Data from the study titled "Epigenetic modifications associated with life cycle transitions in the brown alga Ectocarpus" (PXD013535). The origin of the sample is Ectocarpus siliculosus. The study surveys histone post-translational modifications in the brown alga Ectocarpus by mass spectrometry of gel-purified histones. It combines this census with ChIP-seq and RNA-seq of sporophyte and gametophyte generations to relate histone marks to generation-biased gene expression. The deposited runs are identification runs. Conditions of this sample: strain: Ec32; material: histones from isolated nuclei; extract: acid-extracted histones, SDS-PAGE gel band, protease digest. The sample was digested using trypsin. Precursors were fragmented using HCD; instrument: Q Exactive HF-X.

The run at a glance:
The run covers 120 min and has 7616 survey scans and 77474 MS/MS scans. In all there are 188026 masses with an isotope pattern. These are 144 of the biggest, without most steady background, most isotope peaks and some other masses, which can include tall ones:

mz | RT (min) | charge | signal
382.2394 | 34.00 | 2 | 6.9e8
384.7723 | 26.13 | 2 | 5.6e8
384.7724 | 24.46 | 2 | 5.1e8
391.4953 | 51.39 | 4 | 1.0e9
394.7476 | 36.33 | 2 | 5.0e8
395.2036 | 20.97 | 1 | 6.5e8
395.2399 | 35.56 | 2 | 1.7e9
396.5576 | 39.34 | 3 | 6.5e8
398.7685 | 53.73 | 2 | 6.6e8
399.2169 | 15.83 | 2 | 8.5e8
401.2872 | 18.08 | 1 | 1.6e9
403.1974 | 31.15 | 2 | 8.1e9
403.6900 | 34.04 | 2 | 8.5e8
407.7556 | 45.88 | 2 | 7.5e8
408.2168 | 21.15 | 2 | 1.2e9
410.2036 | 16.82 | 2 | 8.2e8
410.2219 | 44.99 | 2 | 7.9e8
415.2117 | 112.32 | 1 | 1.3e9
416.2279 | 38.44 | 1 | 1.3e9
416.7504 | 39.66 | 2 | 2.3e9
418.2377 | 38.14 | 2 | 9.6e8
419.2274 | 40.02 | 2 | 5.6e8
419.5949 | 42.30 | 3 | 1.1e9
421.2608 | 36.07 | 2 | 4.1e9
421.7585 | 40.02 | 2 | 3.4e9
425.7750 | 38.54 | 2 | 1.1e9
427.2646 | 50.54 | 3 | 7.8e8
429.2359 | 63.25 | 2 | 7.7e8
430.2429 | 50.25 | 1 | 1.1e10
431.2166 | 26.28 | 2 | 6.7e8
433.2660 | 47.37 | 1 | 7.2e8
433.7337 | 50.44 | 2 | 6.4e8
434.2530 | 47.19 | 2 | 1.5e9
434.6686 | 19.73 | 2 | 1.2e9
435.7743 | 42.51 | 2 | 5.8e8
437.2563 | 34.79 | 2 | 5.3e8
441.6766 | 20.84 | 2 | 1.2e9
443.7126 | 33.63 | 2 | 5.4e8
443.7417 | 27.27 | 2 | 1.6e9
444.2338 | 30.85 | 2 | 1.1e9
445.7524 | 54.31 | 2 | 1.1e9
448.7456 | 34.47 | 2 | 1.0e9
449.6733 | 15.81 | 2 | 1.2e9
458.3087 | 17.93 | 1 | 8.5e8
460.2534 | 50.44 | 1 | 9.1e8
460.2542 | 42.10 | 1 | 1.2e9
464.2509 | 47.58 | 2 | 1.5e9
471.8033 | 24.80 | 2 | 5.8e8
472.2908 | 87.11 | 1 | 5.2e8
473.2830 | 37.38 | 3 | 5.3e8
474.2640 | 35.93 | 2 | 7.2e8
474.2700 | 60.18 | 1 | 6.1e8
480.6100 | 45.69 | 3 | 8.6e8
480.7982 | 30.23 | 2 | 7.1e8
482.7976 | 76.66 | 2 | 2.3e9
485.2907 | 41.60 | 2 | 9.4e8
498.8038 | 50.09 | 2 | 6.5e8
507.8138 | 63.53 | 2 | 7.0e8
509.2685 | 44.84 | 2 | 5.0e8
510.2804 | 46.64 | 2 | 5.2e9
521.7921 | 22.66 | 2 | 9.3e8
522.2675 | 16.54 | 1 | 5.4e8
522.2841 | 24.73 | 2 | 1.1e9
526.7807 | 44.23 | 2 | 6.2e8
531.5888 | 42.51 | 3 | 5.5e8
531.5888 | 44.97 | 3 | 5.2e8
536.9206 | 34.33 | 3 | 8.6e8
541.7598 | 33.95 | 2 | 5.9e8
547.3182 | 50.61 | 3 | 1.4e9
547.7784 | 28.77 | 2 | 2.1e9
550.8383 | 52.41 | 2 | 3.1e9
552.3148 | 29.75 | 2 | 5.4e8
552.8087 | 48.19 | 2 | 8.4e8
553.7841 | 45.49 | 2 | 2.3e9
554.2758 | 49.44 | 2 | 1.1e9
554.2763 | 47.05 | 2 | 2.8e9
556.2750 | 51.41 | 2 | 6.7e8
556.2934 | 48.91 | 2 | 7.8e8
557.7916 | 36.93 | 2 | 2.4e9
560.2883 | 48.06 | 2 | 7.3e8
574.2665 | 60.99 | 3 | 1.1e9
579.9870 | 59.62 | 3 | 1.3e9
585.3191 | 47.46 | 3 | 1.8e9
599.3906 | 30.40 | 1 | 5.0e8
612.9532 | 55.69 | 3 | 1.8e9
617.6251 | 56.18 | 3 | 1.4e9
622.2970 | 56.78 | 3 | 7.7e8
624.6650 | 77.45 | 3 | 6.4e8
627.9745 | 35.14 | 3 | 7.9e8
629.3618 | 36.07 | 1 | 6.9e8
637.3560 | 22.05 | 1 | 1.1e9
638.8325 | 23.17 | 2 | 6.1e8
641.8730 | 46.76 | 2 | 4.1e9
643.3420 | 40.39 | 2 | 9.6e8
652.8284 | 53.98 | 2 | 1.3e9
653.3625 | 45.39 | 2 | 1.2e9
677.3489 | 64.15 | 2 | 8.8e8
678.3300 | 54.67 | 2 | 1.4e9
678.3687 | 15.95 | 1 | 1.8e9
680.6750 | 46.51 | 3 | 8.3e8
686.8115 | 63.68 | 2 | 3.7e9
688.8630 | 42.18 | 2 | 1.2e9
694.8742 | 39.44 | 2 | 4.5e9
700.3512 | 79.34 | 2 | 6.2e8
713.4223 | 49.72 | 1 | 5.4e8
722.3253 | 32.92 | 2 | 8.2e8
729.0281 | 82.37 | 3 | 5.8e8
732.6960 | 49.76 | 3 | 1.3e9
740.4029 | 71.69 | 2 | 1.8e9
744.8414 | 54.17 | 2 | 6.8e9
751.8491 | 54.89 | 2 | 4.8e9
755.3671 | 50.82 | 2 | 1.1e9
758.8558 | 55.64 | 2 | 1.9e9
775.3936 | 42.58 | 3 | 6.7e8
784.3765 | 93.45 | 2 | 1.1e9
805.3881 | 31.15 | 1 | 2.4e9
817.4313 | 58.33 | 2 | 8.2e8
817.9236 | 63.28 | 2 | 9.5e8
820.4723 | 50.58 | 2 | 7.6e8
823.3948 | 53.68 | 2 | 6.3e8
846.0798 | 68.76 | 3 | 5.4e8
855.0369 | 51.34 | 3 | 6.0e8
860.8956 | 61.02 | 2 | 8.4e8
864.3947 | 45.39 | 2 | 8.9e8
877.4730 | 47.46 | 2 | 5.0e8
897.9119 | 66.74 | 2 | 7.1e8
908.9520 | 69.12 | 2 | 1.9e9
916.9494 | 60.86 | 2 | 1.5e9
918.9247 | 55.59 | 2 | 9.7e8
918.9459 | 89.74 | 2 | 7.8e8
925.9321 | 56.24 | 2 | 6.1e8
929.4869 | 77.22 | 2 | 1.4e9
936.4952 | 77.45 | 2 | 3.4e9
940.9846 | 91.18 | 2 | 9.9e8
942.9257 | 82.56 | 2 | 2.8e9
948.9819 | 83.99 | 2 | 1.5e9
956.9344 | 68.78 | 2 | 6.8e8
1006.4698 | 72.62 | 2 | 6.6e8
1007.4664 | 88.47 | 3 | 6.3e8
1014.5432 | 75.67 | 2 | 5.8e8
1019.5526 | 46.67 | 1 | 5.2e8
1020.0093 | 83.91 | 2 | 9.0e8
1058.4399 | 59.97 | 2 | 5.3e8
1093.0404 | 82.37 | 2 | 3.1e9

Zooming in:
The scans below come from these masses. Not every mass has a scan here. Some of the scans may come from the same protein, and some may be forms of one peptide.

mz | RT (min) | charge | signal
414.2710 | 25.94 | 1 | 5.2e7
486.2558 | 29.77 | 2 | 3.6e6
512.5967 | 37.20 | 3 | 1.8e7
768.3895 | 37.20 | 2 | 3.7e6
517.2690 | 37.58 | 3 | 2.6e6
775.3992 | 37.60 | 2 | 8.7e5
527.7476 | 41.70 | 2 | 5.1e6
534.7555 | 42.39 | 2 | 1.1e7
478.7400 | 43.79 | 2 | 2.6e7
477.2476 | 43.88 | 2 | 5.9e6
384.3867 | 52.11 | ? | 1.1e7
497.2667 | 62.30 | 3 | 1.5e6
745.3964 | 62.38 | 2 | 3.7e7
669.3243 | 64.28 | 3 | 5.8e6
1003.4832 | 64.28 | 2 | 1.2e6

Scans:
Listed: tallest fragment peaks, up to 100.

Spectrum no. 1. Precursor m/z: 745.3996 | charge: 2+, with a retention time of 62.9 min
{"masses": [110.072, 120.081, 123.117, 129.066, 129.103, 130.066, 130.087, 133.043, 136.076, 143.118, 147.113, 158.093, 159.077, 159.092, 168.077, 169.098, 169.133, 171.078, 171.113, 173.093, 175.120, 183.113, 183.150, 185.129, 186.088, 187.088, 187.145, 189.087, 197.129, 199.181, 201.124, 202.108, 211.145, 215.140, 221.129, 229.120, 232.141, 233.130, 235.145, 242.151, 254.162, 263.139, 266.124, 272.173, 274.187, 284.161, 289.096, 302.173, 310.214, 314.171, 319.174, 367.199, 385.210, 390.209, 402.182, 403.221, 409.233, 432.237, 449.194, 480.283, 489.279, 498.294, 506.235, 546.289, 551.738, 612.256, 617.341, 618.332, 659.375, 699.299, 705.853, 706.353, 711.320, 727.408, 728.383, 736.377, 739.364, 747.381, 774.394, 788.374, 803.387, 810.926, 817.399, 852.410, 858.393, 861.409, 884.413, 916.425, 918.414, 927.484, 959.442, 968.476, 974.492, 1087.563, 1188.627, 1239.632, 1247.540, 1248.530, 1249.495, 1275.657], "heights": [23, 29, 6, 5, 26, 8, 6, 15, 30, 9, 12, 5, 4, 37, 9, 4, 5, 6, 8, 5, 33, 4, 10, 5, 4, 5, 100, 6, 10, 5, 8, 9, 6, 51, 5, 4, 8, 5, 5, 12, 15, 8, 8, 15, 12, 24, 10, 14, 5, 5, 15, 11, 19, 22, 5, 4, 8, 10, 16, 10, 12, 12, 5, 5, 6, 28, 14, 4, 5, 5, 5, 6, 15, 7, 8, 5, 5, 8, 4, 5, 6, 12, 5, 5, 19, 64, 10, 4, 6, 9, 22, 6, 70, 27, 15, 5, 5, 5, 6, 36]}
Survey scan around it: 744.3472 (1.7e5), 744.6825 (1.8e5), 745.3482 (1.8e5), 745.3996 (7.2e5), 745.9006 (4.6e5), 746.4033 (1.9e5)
Peptide candidates:
* TLSTLLDEQVASGR [0.99]
Identified fragments: 143.118 [VA-CO internal]; 158.093 [y1-NH3]; 159.077 [AS internal]; 171.078 [ST-H2O internal]; 171.113 [VA internal]; 175.120 [y1]; 183.113 [LS-H2O internal]; 187.145 [a2]; 189.087 [ST internal]; 197.129 [b2-H2O]; 201.124 [LS internal]; 215.140 [b2]; 229.120 [LD internal]; 232.141 [y2]; 284.161 [b3-H2O]; 302.173 [b3]; 319.174 [y3]; 385.210 [b4-H2O]; 390.209 [y4]; 403.221 [b4]; 489.279 [y5]; 498.294 [b5-H2O]; 617.341 [y6]; 861.409 [y8]; 974.492 [y9]; 1188.627 [y11]; 1275.657 [y12]

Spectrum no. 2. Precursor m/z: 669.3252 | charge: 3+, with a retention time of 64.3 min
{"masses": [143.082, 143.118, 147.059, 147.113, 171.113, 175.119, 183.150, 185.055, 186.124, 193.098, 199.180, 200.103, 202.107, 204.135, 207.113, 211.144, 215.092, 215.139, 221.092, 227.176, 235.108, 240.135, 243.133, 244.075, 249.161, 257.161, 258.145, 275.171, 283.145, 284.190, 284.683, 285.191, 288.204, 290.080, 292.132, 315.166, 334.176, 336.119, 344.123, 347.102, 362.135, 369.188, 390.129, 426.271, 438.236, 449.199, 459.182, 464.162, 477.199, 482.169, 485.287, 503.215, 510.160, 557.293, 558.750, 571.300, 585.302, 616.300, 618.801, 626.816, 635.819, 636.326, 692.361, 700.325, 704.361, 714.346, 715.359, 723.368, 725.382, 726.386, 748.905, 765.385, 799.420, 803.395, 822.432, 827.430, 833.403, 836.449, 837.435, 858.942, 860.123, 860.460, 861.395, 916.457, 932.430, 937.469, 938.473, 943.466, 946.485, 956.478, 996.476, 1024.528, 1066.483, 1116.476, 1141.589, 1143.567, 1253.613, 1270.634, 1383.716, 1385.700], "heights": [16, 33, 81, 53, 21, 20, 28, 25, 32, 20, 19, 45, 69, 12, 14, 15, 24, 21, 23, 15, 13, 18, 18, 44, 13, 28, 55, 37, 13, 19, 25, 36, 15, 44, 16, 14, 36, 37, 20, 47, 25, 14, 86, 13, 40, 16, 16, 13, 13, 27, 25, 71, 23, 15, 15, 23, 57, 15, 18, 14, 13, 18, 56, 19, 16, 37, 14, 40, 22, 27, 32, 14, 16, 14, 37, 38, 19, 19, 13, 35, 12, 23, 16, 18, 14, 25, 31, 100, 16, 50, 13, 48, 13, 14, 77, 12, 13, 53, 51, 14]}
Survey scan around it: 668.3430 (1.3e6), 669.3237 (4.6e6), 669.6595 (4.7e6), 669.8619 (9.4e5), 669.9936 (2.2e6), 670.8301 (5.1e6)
Peptide candidates:
* C(pam)DGYILEGKELEFYQK [0.90]
Identified fragments: 147.059 [a1]; 147.113 [y1]; 257.161 [y2-H2O]; 258.145 [y2-NH3]; 275.171 [y2]; 290.080 [b2]; 315.166 [EGK internal]; 334.176 [GYI internal]; 336.119 [DGY internal]; 347.102 [b3]; 438.236 [y3]; 482.169 [a4]; 510.160 [b4]; 571.300 [y9^2]; 585.302 [y4]; 626.816 [y10-H2O^2]; 635.819 [y10^2]; 636.326 [y10^2 M+1]; 692.361 [y11^2]; 714.346 [y5]; 748.905 [y12^2]; 827.430 [y6]; 858.942 [y14^2]; 916.457 [y15^2]; 956.478 [y7]; 1141.589 [y9]; 1253.613 [y10-NH3]; 1270.634 [y10]; 1383.716 [y11]

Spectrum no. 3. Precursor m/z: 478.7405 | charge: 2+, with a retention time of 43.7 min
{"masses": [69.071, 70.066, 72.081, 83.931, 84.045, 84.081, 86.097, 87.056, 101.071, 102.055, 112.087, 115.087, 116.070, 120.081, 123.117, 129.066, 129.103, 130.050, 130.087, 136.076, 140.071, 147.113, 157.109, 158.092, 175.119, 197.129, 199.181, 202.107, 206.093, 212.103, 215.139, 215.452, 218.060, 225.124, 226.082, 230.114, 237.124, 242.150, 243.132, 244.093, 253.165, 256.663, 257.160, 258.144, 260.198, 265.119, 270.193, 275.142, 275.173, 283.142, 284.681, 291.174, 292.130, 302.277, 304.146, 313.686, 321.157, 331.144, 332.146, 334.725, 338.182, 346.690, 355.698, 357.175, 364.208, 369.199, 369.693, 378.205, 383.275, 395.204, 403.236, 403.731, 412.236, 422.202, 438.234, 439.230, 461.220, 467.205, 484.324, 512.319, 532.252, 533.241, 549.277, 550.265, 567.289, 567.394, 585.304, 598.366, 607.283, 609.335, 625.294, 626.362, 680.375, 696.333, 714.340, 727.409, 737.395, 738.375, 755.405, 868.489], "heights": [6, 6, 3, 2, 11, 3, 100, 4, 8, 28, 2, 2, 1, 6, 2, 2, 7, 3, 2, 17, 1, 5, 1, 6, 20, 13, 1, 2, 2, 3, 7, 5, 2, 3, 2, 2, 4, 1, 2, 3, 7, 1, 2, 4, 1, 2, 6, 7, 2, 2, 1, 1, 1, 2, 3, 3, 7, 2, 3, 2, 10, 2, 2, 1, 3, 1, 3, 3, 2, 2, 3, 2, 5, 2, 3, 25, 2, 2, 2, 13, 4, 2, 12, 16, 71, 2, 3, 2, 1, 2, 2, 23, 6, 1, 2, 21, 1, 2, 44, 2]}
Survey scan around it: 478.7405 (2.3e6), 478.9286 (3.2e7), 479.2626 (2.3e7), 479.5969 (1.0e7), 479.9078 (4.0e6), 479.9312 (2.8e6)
Relative to scan 2, the neutral mass is about 1049.49 Da lighter. Shared peaks include scan 2's y1, y2, y3, y4 and y5.
Peptide candidates:
* ELEFYQK [0.80]
Identified fragments: 84.045 [imm(E-H2O)]; 84.081 [imm(K-NH3)]; 86.097 [imm(L/I)]; 101.071 [imm(Q)]; 102.055 [a1]; 120.081 [imm(F)]; 129.103 [y1-H2O]; 130.087 [y1-NH3]; 136.076 [imm(Y)]; 147.113 [y1]; 215.139 [a2]; 225.124 [b2-H2O]; 243.132 [b2]; 257.160 [y2-H2O]; 258.144 [y2-NH3]; 275.173 [y2]; 438.234 [y3]; 567.289 [y4-H2O]; 585.304 [y4]; 696.333 [y5-H2O]; 714.340 [y5]

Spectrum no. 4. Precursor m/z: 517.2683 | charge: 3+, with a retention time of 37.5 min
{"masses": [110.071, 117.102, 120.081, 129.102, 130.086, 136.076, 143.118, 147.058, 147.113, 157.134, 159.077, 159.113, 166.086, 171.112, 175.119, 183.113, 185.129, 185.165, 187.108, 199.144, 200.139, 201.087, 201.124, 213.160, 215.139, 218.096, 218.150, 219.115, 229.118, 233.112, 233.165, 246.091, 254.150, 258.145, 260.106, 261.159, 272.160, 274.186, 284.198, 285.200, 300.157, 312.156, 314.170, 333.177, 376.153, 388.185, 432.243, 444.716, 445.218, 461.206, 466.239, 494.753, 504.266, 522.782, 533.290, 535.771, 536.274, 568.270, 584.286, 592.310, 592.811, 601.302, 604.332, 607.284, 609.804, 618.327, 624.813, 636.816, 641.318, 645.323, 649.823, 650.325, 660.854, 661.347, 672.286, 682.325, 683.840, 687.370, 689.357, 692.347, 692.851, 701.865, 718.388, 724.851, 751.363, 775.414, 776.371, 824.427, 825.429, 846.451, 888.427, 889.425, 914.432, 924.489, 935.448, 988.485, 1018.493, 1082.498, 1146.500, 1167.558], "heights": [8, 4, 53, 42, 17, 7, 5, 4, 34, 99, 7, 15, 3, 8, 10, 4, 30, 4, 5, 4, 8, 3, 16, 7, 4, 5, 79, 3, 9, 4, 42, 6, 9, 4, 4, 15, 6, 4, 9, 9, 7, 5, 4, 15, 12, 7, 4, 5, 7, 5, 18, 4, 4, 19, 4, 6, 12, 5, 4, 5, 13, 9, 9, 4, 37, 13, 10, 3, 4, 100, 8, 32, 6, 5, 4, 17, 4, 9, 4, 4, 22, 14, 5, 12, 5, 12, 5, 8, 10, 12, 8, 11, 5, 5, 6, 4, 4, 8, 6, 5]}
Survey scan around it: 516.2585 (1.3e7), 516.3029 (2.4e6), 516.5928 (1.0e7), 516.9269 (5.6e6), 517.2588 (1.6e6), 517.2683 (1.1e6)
Peptide candidates:
* FLAC(pam)ISSRPGQSGR [0.90]
Identified fragments: 120.081 [imm(F)]; 175.119 [y1]; 233.165 [a2]; 261.159 [b2]; 466.239 [y9^2]; 522.782 [y10^2]; 601.302 [y6]; 609.804 [y11^2]; 636.816 [y12-NH3^2]; 645.323 [y12^2]; 701.865 [y13^2]

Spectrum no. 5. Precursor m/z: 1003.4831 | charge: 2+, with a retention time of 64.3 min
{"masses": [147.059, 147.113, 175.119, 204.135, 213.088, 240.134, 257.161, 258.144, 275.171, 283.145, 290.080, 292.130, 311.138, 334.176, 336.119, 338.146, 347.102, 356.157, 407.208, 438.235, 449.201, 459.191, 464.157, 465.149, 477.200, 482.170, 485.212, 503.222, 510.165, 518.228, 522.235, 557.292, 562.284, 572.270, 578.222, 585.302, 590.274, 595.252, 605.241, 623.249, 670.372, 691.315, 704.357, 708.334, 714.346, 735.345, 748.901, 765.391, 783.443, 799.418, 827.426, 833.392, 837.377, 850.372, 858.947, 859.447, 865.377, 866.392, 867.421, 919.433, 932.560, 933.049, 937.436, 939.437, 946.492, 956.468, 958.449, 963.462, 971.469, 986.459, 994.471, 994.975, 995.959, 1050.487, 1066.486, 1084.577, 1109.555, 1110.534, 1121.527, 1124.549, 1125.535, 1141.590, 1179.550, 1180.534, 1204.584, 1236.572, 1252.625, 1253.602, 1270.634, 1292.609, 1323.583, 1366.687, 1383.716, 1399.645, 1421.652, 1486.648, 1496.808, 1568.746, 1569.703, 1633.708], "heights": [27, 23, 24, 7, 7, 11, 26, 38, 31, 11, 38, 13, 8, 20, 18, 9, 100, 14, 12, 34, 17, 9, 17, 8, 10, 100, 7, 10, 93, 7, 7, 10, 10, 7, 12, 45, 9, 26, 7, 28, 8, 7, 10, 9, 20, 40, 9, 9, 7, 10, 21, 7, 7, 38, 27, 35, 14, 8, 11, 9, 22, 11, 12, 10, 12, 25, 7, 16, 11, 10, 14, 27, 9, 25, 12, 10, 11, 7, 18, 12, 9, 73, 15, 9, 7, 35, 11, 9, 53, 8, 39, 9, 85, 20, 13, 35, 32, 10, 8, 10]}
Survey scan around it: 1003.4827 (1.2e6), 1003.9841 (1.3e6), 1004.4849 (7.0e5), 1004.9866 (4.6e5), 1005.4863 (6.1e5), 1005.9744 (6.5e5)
Peptide candidates: none found

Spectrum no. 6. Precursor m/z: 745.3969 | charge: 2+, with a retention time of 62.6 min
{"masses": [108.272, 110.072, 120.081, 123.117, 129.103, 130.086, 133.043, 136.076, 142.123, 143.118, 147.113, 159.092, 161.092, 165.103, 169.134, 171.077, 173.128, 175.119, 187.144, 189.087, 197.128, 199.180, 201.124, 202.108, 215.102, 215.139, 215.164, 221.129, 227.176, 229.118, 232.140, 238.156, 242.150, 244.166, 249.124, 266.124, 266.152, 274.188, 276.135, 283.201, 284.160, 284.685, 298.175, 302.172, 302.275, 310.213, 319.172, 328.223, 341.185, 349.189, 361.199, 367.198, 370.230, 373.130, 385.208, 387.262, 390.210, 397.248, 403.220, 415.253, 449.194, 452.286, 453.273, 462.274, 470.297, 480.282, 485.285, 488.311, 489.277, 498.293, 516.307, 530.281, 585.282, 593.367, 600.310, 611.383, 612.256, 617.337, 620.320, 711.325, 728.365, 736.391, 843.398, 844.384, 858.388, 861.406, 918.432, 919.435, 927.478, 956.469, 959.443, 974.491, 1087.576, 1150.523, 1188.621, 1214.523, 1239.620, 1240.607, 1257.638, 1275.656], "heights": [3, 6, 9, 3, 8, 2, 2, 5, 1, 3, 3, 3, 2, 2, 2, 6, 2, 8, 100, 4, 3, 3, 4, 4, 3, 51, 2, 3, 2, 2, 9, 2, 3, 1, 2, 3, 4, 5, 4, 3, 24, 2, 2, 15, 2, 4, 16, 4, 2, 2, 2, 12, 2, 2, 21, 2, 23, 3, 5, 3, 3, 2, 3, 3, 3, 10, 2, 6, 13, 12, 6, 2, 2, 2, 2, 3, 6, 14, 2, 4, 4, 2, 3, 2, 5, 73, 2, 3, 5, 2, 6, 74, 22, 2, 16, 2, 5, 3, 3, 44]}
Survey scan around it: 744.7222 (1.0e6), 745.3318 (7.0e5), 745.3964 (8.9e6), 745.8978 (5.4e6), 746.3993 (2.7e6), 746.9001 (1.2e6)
Same precursor as scan 1 and at about the same time. Shared peaks include scan 1's y3, y4, y5, y6, y8, y9, y11 and y12.
Peptide candidates:
* TLSTLLDEQVASGR [0.99]
Identified fragments: 161.092 [ST-CO internal]; 171.077 [ST-H2O internal]; 173.128 [LS-CO internal]; 175.119 [y1]; 187.144 [a2]; 189.087 [ST internal]; 197.128 [b2-H2O]; 199.180 [LL-CO internal]; 201.124 [LS internal]; 215.139 [b2]; 227.176 [LL internal]; 229.118 [LD internal]; 232.140 [y2]; 284.160 [b3-H2O]; 302.172 [b3]; 310.213 [TLL-H2O internal]; 319.172 [y3]; 328.223 [TLL internal]; 385.208 [b4-H2O]; 390.210 [y4]; 403.220 [b4]; 415.253 [LSTL internal]; 488.311 [a5]; 489.277 [y5]; 498.293 [b5-H2O]; 516.307 [b5]; 600.310 [y6-NH3]; 617.337 [y6]; 728.365 [y7-H2O]; 736.391 [p-H2O^2]; 843.398 [y8-H2O]; 844.384 [y8-NH3]; 861.406 [y8]; 974.491 [y9]; 1087.576 [y10]; 1188.621 [y11]; 1257.638 [y12-H2O]; 1275.656 [y12]

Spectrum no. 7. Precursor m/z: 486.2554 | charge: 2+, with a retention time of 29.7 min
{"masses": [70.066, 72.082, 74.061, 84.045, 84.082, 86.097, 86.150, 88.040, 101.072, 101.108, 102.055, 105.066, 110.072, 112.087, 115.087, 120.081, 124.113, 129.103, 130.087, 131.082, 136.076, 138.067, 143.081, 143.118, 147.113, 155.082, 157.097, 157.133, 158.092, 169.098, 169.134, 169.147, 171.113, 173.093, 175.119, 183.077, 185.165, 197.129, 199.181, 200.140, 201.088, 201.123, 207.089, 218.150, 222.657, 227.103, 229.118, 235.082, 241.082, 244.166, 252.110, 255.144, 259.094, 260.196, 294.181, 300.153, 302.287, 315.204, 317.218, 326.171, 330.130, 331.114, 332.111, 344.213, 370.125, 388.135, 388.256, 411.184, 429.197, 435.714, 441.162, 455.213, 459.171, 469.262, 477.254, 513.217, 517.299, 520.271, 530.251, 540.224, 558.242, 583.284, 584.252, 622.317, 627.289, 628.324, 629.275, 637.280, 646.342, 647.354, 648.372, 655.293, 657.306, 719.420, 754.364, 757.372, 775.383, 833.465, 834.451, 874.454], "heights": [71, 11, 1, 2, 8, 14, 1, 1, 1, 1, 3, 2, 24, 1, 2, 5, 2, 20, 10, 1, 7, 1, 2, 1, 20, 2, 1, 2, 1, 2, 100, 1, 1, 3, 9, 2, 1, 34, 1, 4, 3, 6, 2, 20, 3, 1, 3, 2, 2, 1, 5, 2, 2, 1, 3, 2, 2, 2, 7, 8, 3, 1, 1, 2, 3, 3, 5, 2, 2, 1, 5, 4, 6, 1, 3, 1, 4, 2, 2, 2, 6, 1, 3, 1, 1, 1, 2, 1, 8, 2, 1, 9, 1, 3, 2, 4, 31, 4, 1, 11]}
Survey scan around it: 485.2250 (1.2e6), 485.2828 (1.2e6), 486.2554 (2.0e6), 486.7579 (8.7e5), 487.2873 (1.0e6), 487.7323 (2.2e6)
Peptide candidates:
* PVEEEAVAK [0.99]
Identified fragments: 70.066 [imm(P)]; 72.082 [imm(V)]; 84.045 [imm(E-H2O)]; 84.082 [imm(K-NH3)]; 101.108 [imm(K)]; 102.055 [imm(E)]; 129.103 [y1-H2O]; 130.087 [y1-NH3]; 143.118 [AV-CO internal]; 147.113 [y1]; 169.134 [a2]; 171.113 [AV internal]; 173.093 [EA-CO internal]; 183.077 [EA-H2O internal]; 197.129 [b2]; 200.140 [y2-H2O]; 201.088 [EA internal]; 201.123 [y2-NH3]; 218.150 [y2]; 229.118 [VE internal]; 241.082 [EE-H2O internal]; 259.094 [EE internal]; 300.153 [EAV internal]; 317.218 [y3]; 326.171 [b3]; 330.130 [EEA internal]; 370.125 [EEE-H2O internal]; 388.135 [EEE internal]; 388.256 [y4]; 429.197 [EEAV internal]; 455.213 [b4]; 459.171 [EEEA internal]; 477.254 [p-H2O^2]; 517.299 [y5]; 584.252 [b5]; 637.280 [b6-H2O]; 646.342 [y6]; 655.293 [b6]; 754.364 [b7]; 757.372 [y7-H2O]; 775.383 [y7]; 874.454 [y8]

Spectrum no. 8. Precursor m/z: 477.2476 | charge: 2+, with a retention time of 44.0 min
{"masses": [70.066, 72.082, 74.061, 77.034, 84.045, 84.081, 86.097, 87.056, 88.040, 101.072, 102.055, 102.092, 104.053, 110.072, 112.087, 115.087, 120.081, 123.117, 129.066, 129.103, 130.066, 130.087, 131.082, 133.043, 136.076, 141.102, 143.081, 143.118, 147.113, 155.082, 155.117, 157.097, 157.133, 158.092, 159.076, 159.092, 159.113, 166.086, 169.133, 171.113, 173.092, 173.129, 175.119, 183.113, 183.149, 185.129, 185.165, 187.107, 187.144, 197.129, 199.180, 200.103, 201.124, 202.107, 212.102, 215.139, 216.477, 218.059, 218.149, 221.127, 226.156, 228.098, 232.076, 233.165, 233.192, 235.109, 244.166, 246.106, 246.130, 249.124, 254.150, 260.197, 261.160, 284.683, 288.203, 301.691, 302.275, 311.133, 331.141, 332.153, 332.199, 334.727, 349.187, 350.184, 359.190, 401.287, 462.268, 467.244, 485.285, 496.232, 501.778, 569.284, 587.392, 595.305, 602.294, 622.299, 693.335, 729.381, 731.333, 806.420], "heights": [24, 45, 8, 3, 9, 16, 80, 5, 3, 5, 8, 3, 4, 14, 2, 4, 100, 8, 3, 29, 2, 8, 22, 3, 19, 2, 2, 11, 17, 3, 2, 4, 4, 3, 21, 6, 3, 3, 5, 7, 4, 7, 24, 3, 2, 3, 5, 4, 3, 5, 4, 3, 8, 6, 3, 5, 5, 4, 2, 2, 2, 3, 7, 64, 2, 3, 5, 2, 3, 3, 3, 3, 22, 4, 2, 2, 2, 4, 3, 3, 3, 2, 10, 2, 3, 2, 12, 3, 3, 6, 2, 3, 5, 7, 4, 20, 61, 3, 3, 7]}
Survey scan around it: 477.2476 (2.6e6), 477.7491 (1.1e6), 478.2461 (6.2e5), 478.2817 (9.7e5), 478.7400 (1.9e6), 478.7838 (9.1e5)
Peptide candidates:
* FLAC(cam)ISSR [0.99]
Identified fragments: 86.097 [imm(L/I)]; 112.087 [imm(R-NH3)]; 120.081 [imm(F)]; 133.043 [imm(C(cam))]; 157.133 [LA-CO internal]; 158.092 [y1-NH3]; 173.129 [IS-CO internal]; 175.119 [y1]; 183.113 [IS-H2O internal]; 185.129 [LA internal]; 201.124 [IS internal]; 232.076 [AC(cam) internal]; 233.165 [a2]; 261.160 [b2]; 332.199 [b3]; 349.187 [y3]; 462.268 [y4]; 622.299 [y5]; 693.335 [y6]; 806.420 [y7]

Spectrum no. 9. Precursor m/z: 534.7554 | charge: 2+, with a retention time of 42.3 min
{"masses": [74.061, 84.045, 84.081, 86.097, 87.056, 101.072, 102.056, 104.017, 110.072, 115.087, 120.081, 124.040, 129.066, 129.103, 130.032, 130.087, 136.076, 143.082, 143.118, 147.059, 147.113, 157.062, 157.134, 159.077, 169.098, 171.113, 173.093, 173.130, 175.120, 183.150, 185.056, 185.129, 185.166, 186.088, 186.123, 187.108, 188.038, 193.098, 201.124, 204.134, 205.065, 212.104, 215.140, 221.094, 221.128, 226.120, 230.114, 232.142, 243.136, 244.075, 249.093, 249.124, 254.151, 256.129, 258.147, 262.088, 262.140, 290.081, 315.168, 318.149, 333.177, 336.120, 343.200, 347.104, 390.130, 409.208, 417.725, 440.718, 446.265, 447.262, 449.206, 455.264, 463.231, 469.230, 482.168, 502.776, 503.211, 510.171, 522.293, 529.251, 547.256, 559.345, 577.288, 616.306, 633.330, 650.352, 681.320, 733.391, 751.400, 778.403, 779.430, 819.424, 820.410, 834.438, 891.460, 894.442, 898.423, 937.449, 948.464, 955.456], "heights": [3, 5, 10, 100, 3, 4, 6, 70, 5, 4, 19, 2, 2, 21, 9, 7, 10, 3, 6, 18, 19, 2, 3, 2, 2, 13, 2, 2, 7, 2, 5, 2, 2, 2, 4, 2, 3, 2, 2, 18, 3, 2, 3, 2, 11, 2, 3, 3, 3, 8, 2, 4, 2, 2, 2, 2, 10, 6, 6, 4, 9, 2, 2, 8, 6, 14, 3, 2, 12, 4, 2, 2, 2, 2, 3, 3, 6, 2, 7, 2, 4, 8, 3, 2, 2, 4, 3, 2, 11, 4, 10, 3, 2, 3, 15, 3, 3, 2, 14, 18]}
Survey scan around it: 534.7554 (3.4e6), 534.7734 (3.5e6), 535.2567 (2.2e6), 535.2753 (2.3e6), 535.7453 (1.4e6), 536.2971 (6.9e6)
Compared with scan 2, this peptide measures about 937.46 Da lighter. The peaks in common include scan 2's b2, b3, b4 and y1. Shifted by that mass: that scan's y9 to 204.134 (y2 here), y10 to 333.177 (y3 here), y11 to 446.265 (y4 here).
Peptide candidates:
* C(pam)DGYILEGK [0.75]
Identified fragments: 84.045 [imm(E-H2O)]; 84.081 [imm(K-NH3)]; 86.097 [imm(L/I)]; 102.056 [imm(E)]; 129.103 [y1-H2O]; 130.087 [y1-NH3]; 136.076 [imm(Y)]; 147.059 [a1]; 147.113 [y1]; 186.123 [y2-H2O]; 187.108 [y2-NH3]; 204.134 [y2]; 262.088 [a2]; 290.081 [b2]; 315.168 [y3-H2O]; 333.177 [y3]; 336.120 [DGY internal]; 347.104 [b3]; 446.265 [y4]; 447.262 [GYIL internal]; 449.206 [DGYI internal]; 482.168 [a4]; 510.171 [b4]; 559.345 [y5]; 779.430 [y7]

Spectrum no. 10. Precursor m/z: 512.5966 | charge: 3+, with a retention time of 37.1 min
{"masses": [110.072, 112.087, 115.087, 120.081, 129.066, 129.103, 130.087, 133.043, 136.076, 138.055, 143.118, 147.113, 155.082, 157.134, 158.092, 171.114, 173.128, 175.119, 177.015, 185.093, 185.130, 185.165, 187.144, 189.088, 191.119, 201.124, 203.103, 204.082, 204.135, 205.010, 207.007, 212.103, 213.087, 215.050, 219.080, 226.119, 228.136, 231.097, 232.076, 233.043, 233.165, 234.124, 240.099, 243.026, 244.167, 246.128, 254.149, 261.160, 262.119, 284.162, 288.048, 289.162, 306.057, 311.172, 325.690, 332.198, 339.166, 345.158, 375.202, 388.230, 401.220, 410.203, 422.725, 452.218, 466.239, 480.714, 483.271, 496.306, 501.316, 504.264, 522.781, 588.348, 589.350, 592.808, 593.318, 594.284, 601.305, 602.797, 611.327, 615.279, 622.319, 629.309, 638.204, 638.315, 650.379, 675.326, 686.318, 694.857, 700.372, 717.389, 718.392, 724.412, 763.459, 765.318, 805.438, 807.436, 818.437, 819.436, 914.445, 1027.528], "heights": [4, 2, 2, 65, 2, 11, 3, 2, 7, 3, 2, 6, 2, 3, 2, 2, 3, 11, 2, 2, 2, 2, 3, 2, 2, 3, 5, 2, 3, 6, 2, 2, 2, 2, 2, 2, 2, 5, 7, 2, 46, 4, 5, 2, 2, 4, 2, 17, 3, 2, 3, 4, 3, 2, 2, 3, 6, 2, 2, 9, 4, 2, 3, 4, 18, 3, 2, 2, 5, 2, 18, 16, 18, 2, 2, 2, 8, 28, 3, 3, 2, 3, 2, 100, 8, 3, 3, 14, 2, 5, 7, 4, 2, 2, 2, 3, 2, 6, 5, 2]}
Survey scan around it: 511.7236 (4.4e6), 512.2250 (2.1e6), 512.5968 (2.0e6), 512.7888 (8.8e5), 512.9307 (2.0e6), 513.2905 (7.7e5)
Compared with scan 4, this peptide measures about 14.02 Da lighter. Shared peaks include that scan's b2, y1, y6, y9^2 and y10^2. Shifted by that mass, divided by the ion's charge: scan 4's y11^2 to 602.797, y12^2 to 638.315, y13^2 to 694.857.
Peptide candidates:
* FLAC(cam)ISSRPGQSGR [0.99]
Identified fragments: 112.087 [imm(R-NH3)]; 120.081 [imm(F)]; 133.043 [imm(C(cam))]; 155.082 [PG internal]; 157.134 [LA-CO internal]; 158.092 [y1-NH3]; 173.128 [IS-CO internal]; 175.119 [y1]; 185.130 [LA internal]; 201.124 [IS internal]; 204.082 [AC(cam)-CO internal]; 232.076 [AC(cam) internal]; 233.165 [a2]; 261.160 [b2]; 332.198 [b3]; 345.158 [LAC(cam) internal]; 422.725 [y8^2]; 466.239 [y9^2]; 522.781 [y10^2]; 594.284 [y11-NH3^2]; 601.305 [y6]; 602.797 [y11^2]; 629.309 [y12-H2O^2]; 638.315 [y12^2]; 694.857 [y13^2]; 914.445 [y9-NH3]; 1027.528 [y10-NH3]

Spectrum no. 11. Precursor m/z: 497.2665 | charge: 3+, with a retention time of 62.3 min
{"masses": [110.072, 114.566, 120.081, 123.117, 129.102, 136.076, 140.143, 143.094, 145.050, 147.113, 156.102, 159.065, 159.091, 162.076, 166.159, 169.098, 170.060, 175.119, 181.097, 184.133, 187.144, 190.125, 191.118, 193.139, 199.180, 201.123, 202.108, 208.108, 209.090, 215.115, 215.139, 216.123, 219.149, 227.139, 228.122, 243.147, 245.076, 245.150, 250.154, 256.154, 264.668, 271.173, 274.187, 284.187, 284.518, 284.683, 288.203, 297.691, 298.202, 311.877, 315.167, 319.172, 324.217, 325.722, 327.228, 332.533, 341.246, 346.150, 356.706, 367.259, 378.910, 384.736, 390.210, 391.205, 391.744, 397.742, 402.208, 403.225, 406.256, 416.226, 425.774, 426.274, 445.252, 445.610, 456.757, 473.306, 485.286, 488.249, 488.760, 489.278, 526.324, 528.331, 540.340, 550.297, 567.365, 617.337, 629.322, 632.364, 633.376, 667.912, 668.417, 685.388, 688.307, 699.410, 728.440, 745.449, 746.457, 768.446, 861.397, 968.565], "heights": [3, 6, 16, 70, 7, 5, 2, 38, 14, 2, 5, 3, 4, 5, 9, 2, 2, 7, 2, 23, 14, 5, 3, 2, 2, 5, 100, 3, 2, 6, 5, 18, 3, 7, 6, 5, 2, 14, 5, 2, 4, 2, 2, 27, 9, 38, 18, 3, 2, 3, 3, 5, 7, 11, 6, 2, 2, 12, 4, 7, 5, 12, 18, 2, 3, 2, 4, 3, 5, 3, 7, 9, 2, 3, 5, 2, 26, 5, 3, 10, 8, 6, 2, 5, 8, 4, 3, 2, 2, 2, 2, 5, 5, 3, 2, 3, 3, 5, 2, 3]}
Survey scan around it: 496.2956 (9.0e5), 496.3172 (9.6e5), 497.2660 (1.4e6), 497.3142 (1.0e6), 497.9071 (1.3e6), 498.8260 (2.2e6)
The same neutral mass as scan 6, in a different charge state and at about the same time. Recurring here: scan 6's b2, y1, y3, y4, y5 and y6.
Peptide candidates:
* TLSTLLDEQVASGR [0.90]
Identified fragments: 175.119 [y1]; 187.144 [a2]; 215.115 [y2-NH3]; 215.139 [b2]; 319.172 [y3]; 390.210 [y4]; 489.278 [y5]; 617.337 [y6]; 629.322 [y12-H2O^2]

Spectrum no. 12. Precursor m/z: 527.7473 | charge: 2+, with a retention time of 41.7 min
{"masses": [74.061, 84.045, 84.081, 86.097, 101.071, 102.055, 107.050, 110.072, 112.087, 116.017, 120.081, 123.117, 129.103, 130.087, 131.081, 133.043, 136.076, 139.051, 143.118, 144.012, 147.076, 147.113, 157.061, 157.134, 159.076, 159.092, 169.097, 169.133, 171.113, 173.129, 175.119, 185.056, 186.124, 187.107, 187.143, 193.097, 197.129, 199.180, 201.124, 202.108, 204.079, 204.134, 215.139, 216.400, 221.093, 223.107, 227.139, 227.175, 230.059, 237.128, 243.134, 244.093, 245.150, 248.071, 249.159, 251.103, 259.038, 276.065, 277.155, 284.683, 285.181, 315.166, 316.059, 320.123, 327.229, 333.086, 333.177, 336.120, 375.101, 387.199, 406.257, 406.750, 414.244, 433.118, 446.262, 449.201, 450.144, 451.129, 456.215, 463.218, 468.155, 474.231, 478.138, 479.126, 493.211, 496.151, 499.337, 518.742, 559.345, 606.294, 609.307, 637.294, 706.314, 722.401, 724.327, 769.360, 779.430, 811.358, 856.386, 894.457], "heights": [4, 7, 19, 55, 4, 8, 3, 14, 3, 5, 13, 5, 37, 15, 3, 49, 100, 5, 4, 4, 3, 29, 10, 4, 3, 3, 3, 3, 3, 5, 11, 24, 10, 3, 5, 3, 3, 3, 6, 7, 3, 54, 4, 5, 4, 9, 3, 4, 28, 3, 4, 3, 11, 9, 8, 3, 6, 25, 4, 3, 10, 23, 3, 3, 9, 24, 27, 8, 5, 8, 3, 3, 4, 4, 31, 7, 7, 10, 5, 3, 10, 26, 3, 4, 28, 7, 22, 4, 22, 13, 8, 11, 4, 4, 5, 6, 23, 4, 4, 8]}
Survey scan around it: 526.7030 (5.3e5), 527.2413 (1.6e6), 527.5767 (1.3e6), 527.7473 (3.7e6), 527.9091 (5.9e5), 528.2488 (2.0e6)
Peptide candidates:
* C(cam)DGYILEGK [0.99]
Identified fragments: 84.045 [imm(E-H2O)]; 84.081 [imm(K-NH3)]; 86.097 [imm(L/I)]; 102.055 [imm(E)]; 129.103 [y1-H2O]; 130.087 [y1-NH3]; 133.043 [a1]; 136.076 [imm(Y)]; 147.113 [y1]; 186.124 [y2-H2O]; 187.107 [y2-NH3]; 193.097 [GY-CO internal]; 199.180 [IL-CO internal]; 204.134 [y2]; 215.139 [LE-CO internal]; 221.093 [GY internal]; 227.175 [IL internal]; 243.134 [LE internal]; 248.071 [a2]; 249.159 [YI-CO internal]; 276.065 [b2]; 277.155 [YI internal]; 315.166 [y3-H2O]; 333.086 [b3]; 333.177 [y3]; 336.120 [DGY internal]; 446.262 [y4]; 449.201 [DGYI internal]; 468.155 [a4]; 478.138 [b4-H2O]; 496.151 [b4]; 518.742 [p-H2O^2]; 559.345 [y5]; 779.430 [y7]; 894.457 [y8]

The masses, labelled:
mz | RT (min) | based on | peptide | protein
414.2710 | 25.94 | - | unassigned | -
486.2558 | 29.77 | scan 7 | PVEEEAVAK | 40S ribosomal protein S8 (D7FHG3)
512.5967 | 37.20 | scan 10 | FLAC(cam)ISSRPGQSGR | 40S ribosomal protein S8 (D7FHG3)
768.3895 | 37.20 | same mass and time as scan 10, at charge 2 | FLAC(cam)ISSRPGQSGR | 40S ribosomal protein S8 (D7FHG3)
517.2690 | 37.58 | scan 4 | FLAC(pam)ISSRPGQSGR | 40S ribosomal protein S8 (D7FHG3)
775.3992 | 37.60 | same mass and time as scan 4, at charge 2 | FLAC(pam)ISSRPGQSGR | 40S ribosomal protein S8 (D7FHG3)
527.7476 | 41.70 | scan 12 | C(cam)DGYILEGK | 40S ribosomal protein S8 (D7FHG3)
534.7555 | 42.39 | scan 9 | C(pam)DGYILEGK (uncertain) | 40S ribosomal protein S8 (D7FHG3), if the peptide is right
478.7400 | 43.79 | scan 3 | ELEFYQK (uncertain) | 40S ribosomal protein S8 (D7FHG3), if the peptide is right
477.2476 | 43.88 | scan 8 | FLAC(cam)ISSR | 40S ribosomal protein S8 (D7FHG3)
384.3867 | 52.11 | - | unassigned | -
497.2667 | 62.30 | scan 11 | TLSTLLDEQVASGR | 40S ribosomal protein S8 (D7FHG3)
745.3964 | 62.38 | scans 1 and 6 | TLSTLLDEQVASGR | 40S ribosomal protein S8 (D7FHG3)
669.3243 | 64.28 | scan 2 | C(pam)DGYILEGKELEFYQK | 40S ribosomal protein S8 (D7FHG3)
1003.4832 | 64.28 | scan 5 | unassigned | -

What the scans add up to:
- Scans 1, 2, 4, 6, 7, 8, 10, 11 and 12: 6 peptides of 40S ribosomal protein S8 (Esi_0108_0022, D7FHG3). These scans cover residues 131-139 and 155-198 of its 206 residues. Scans 3 and 9 may belong here too.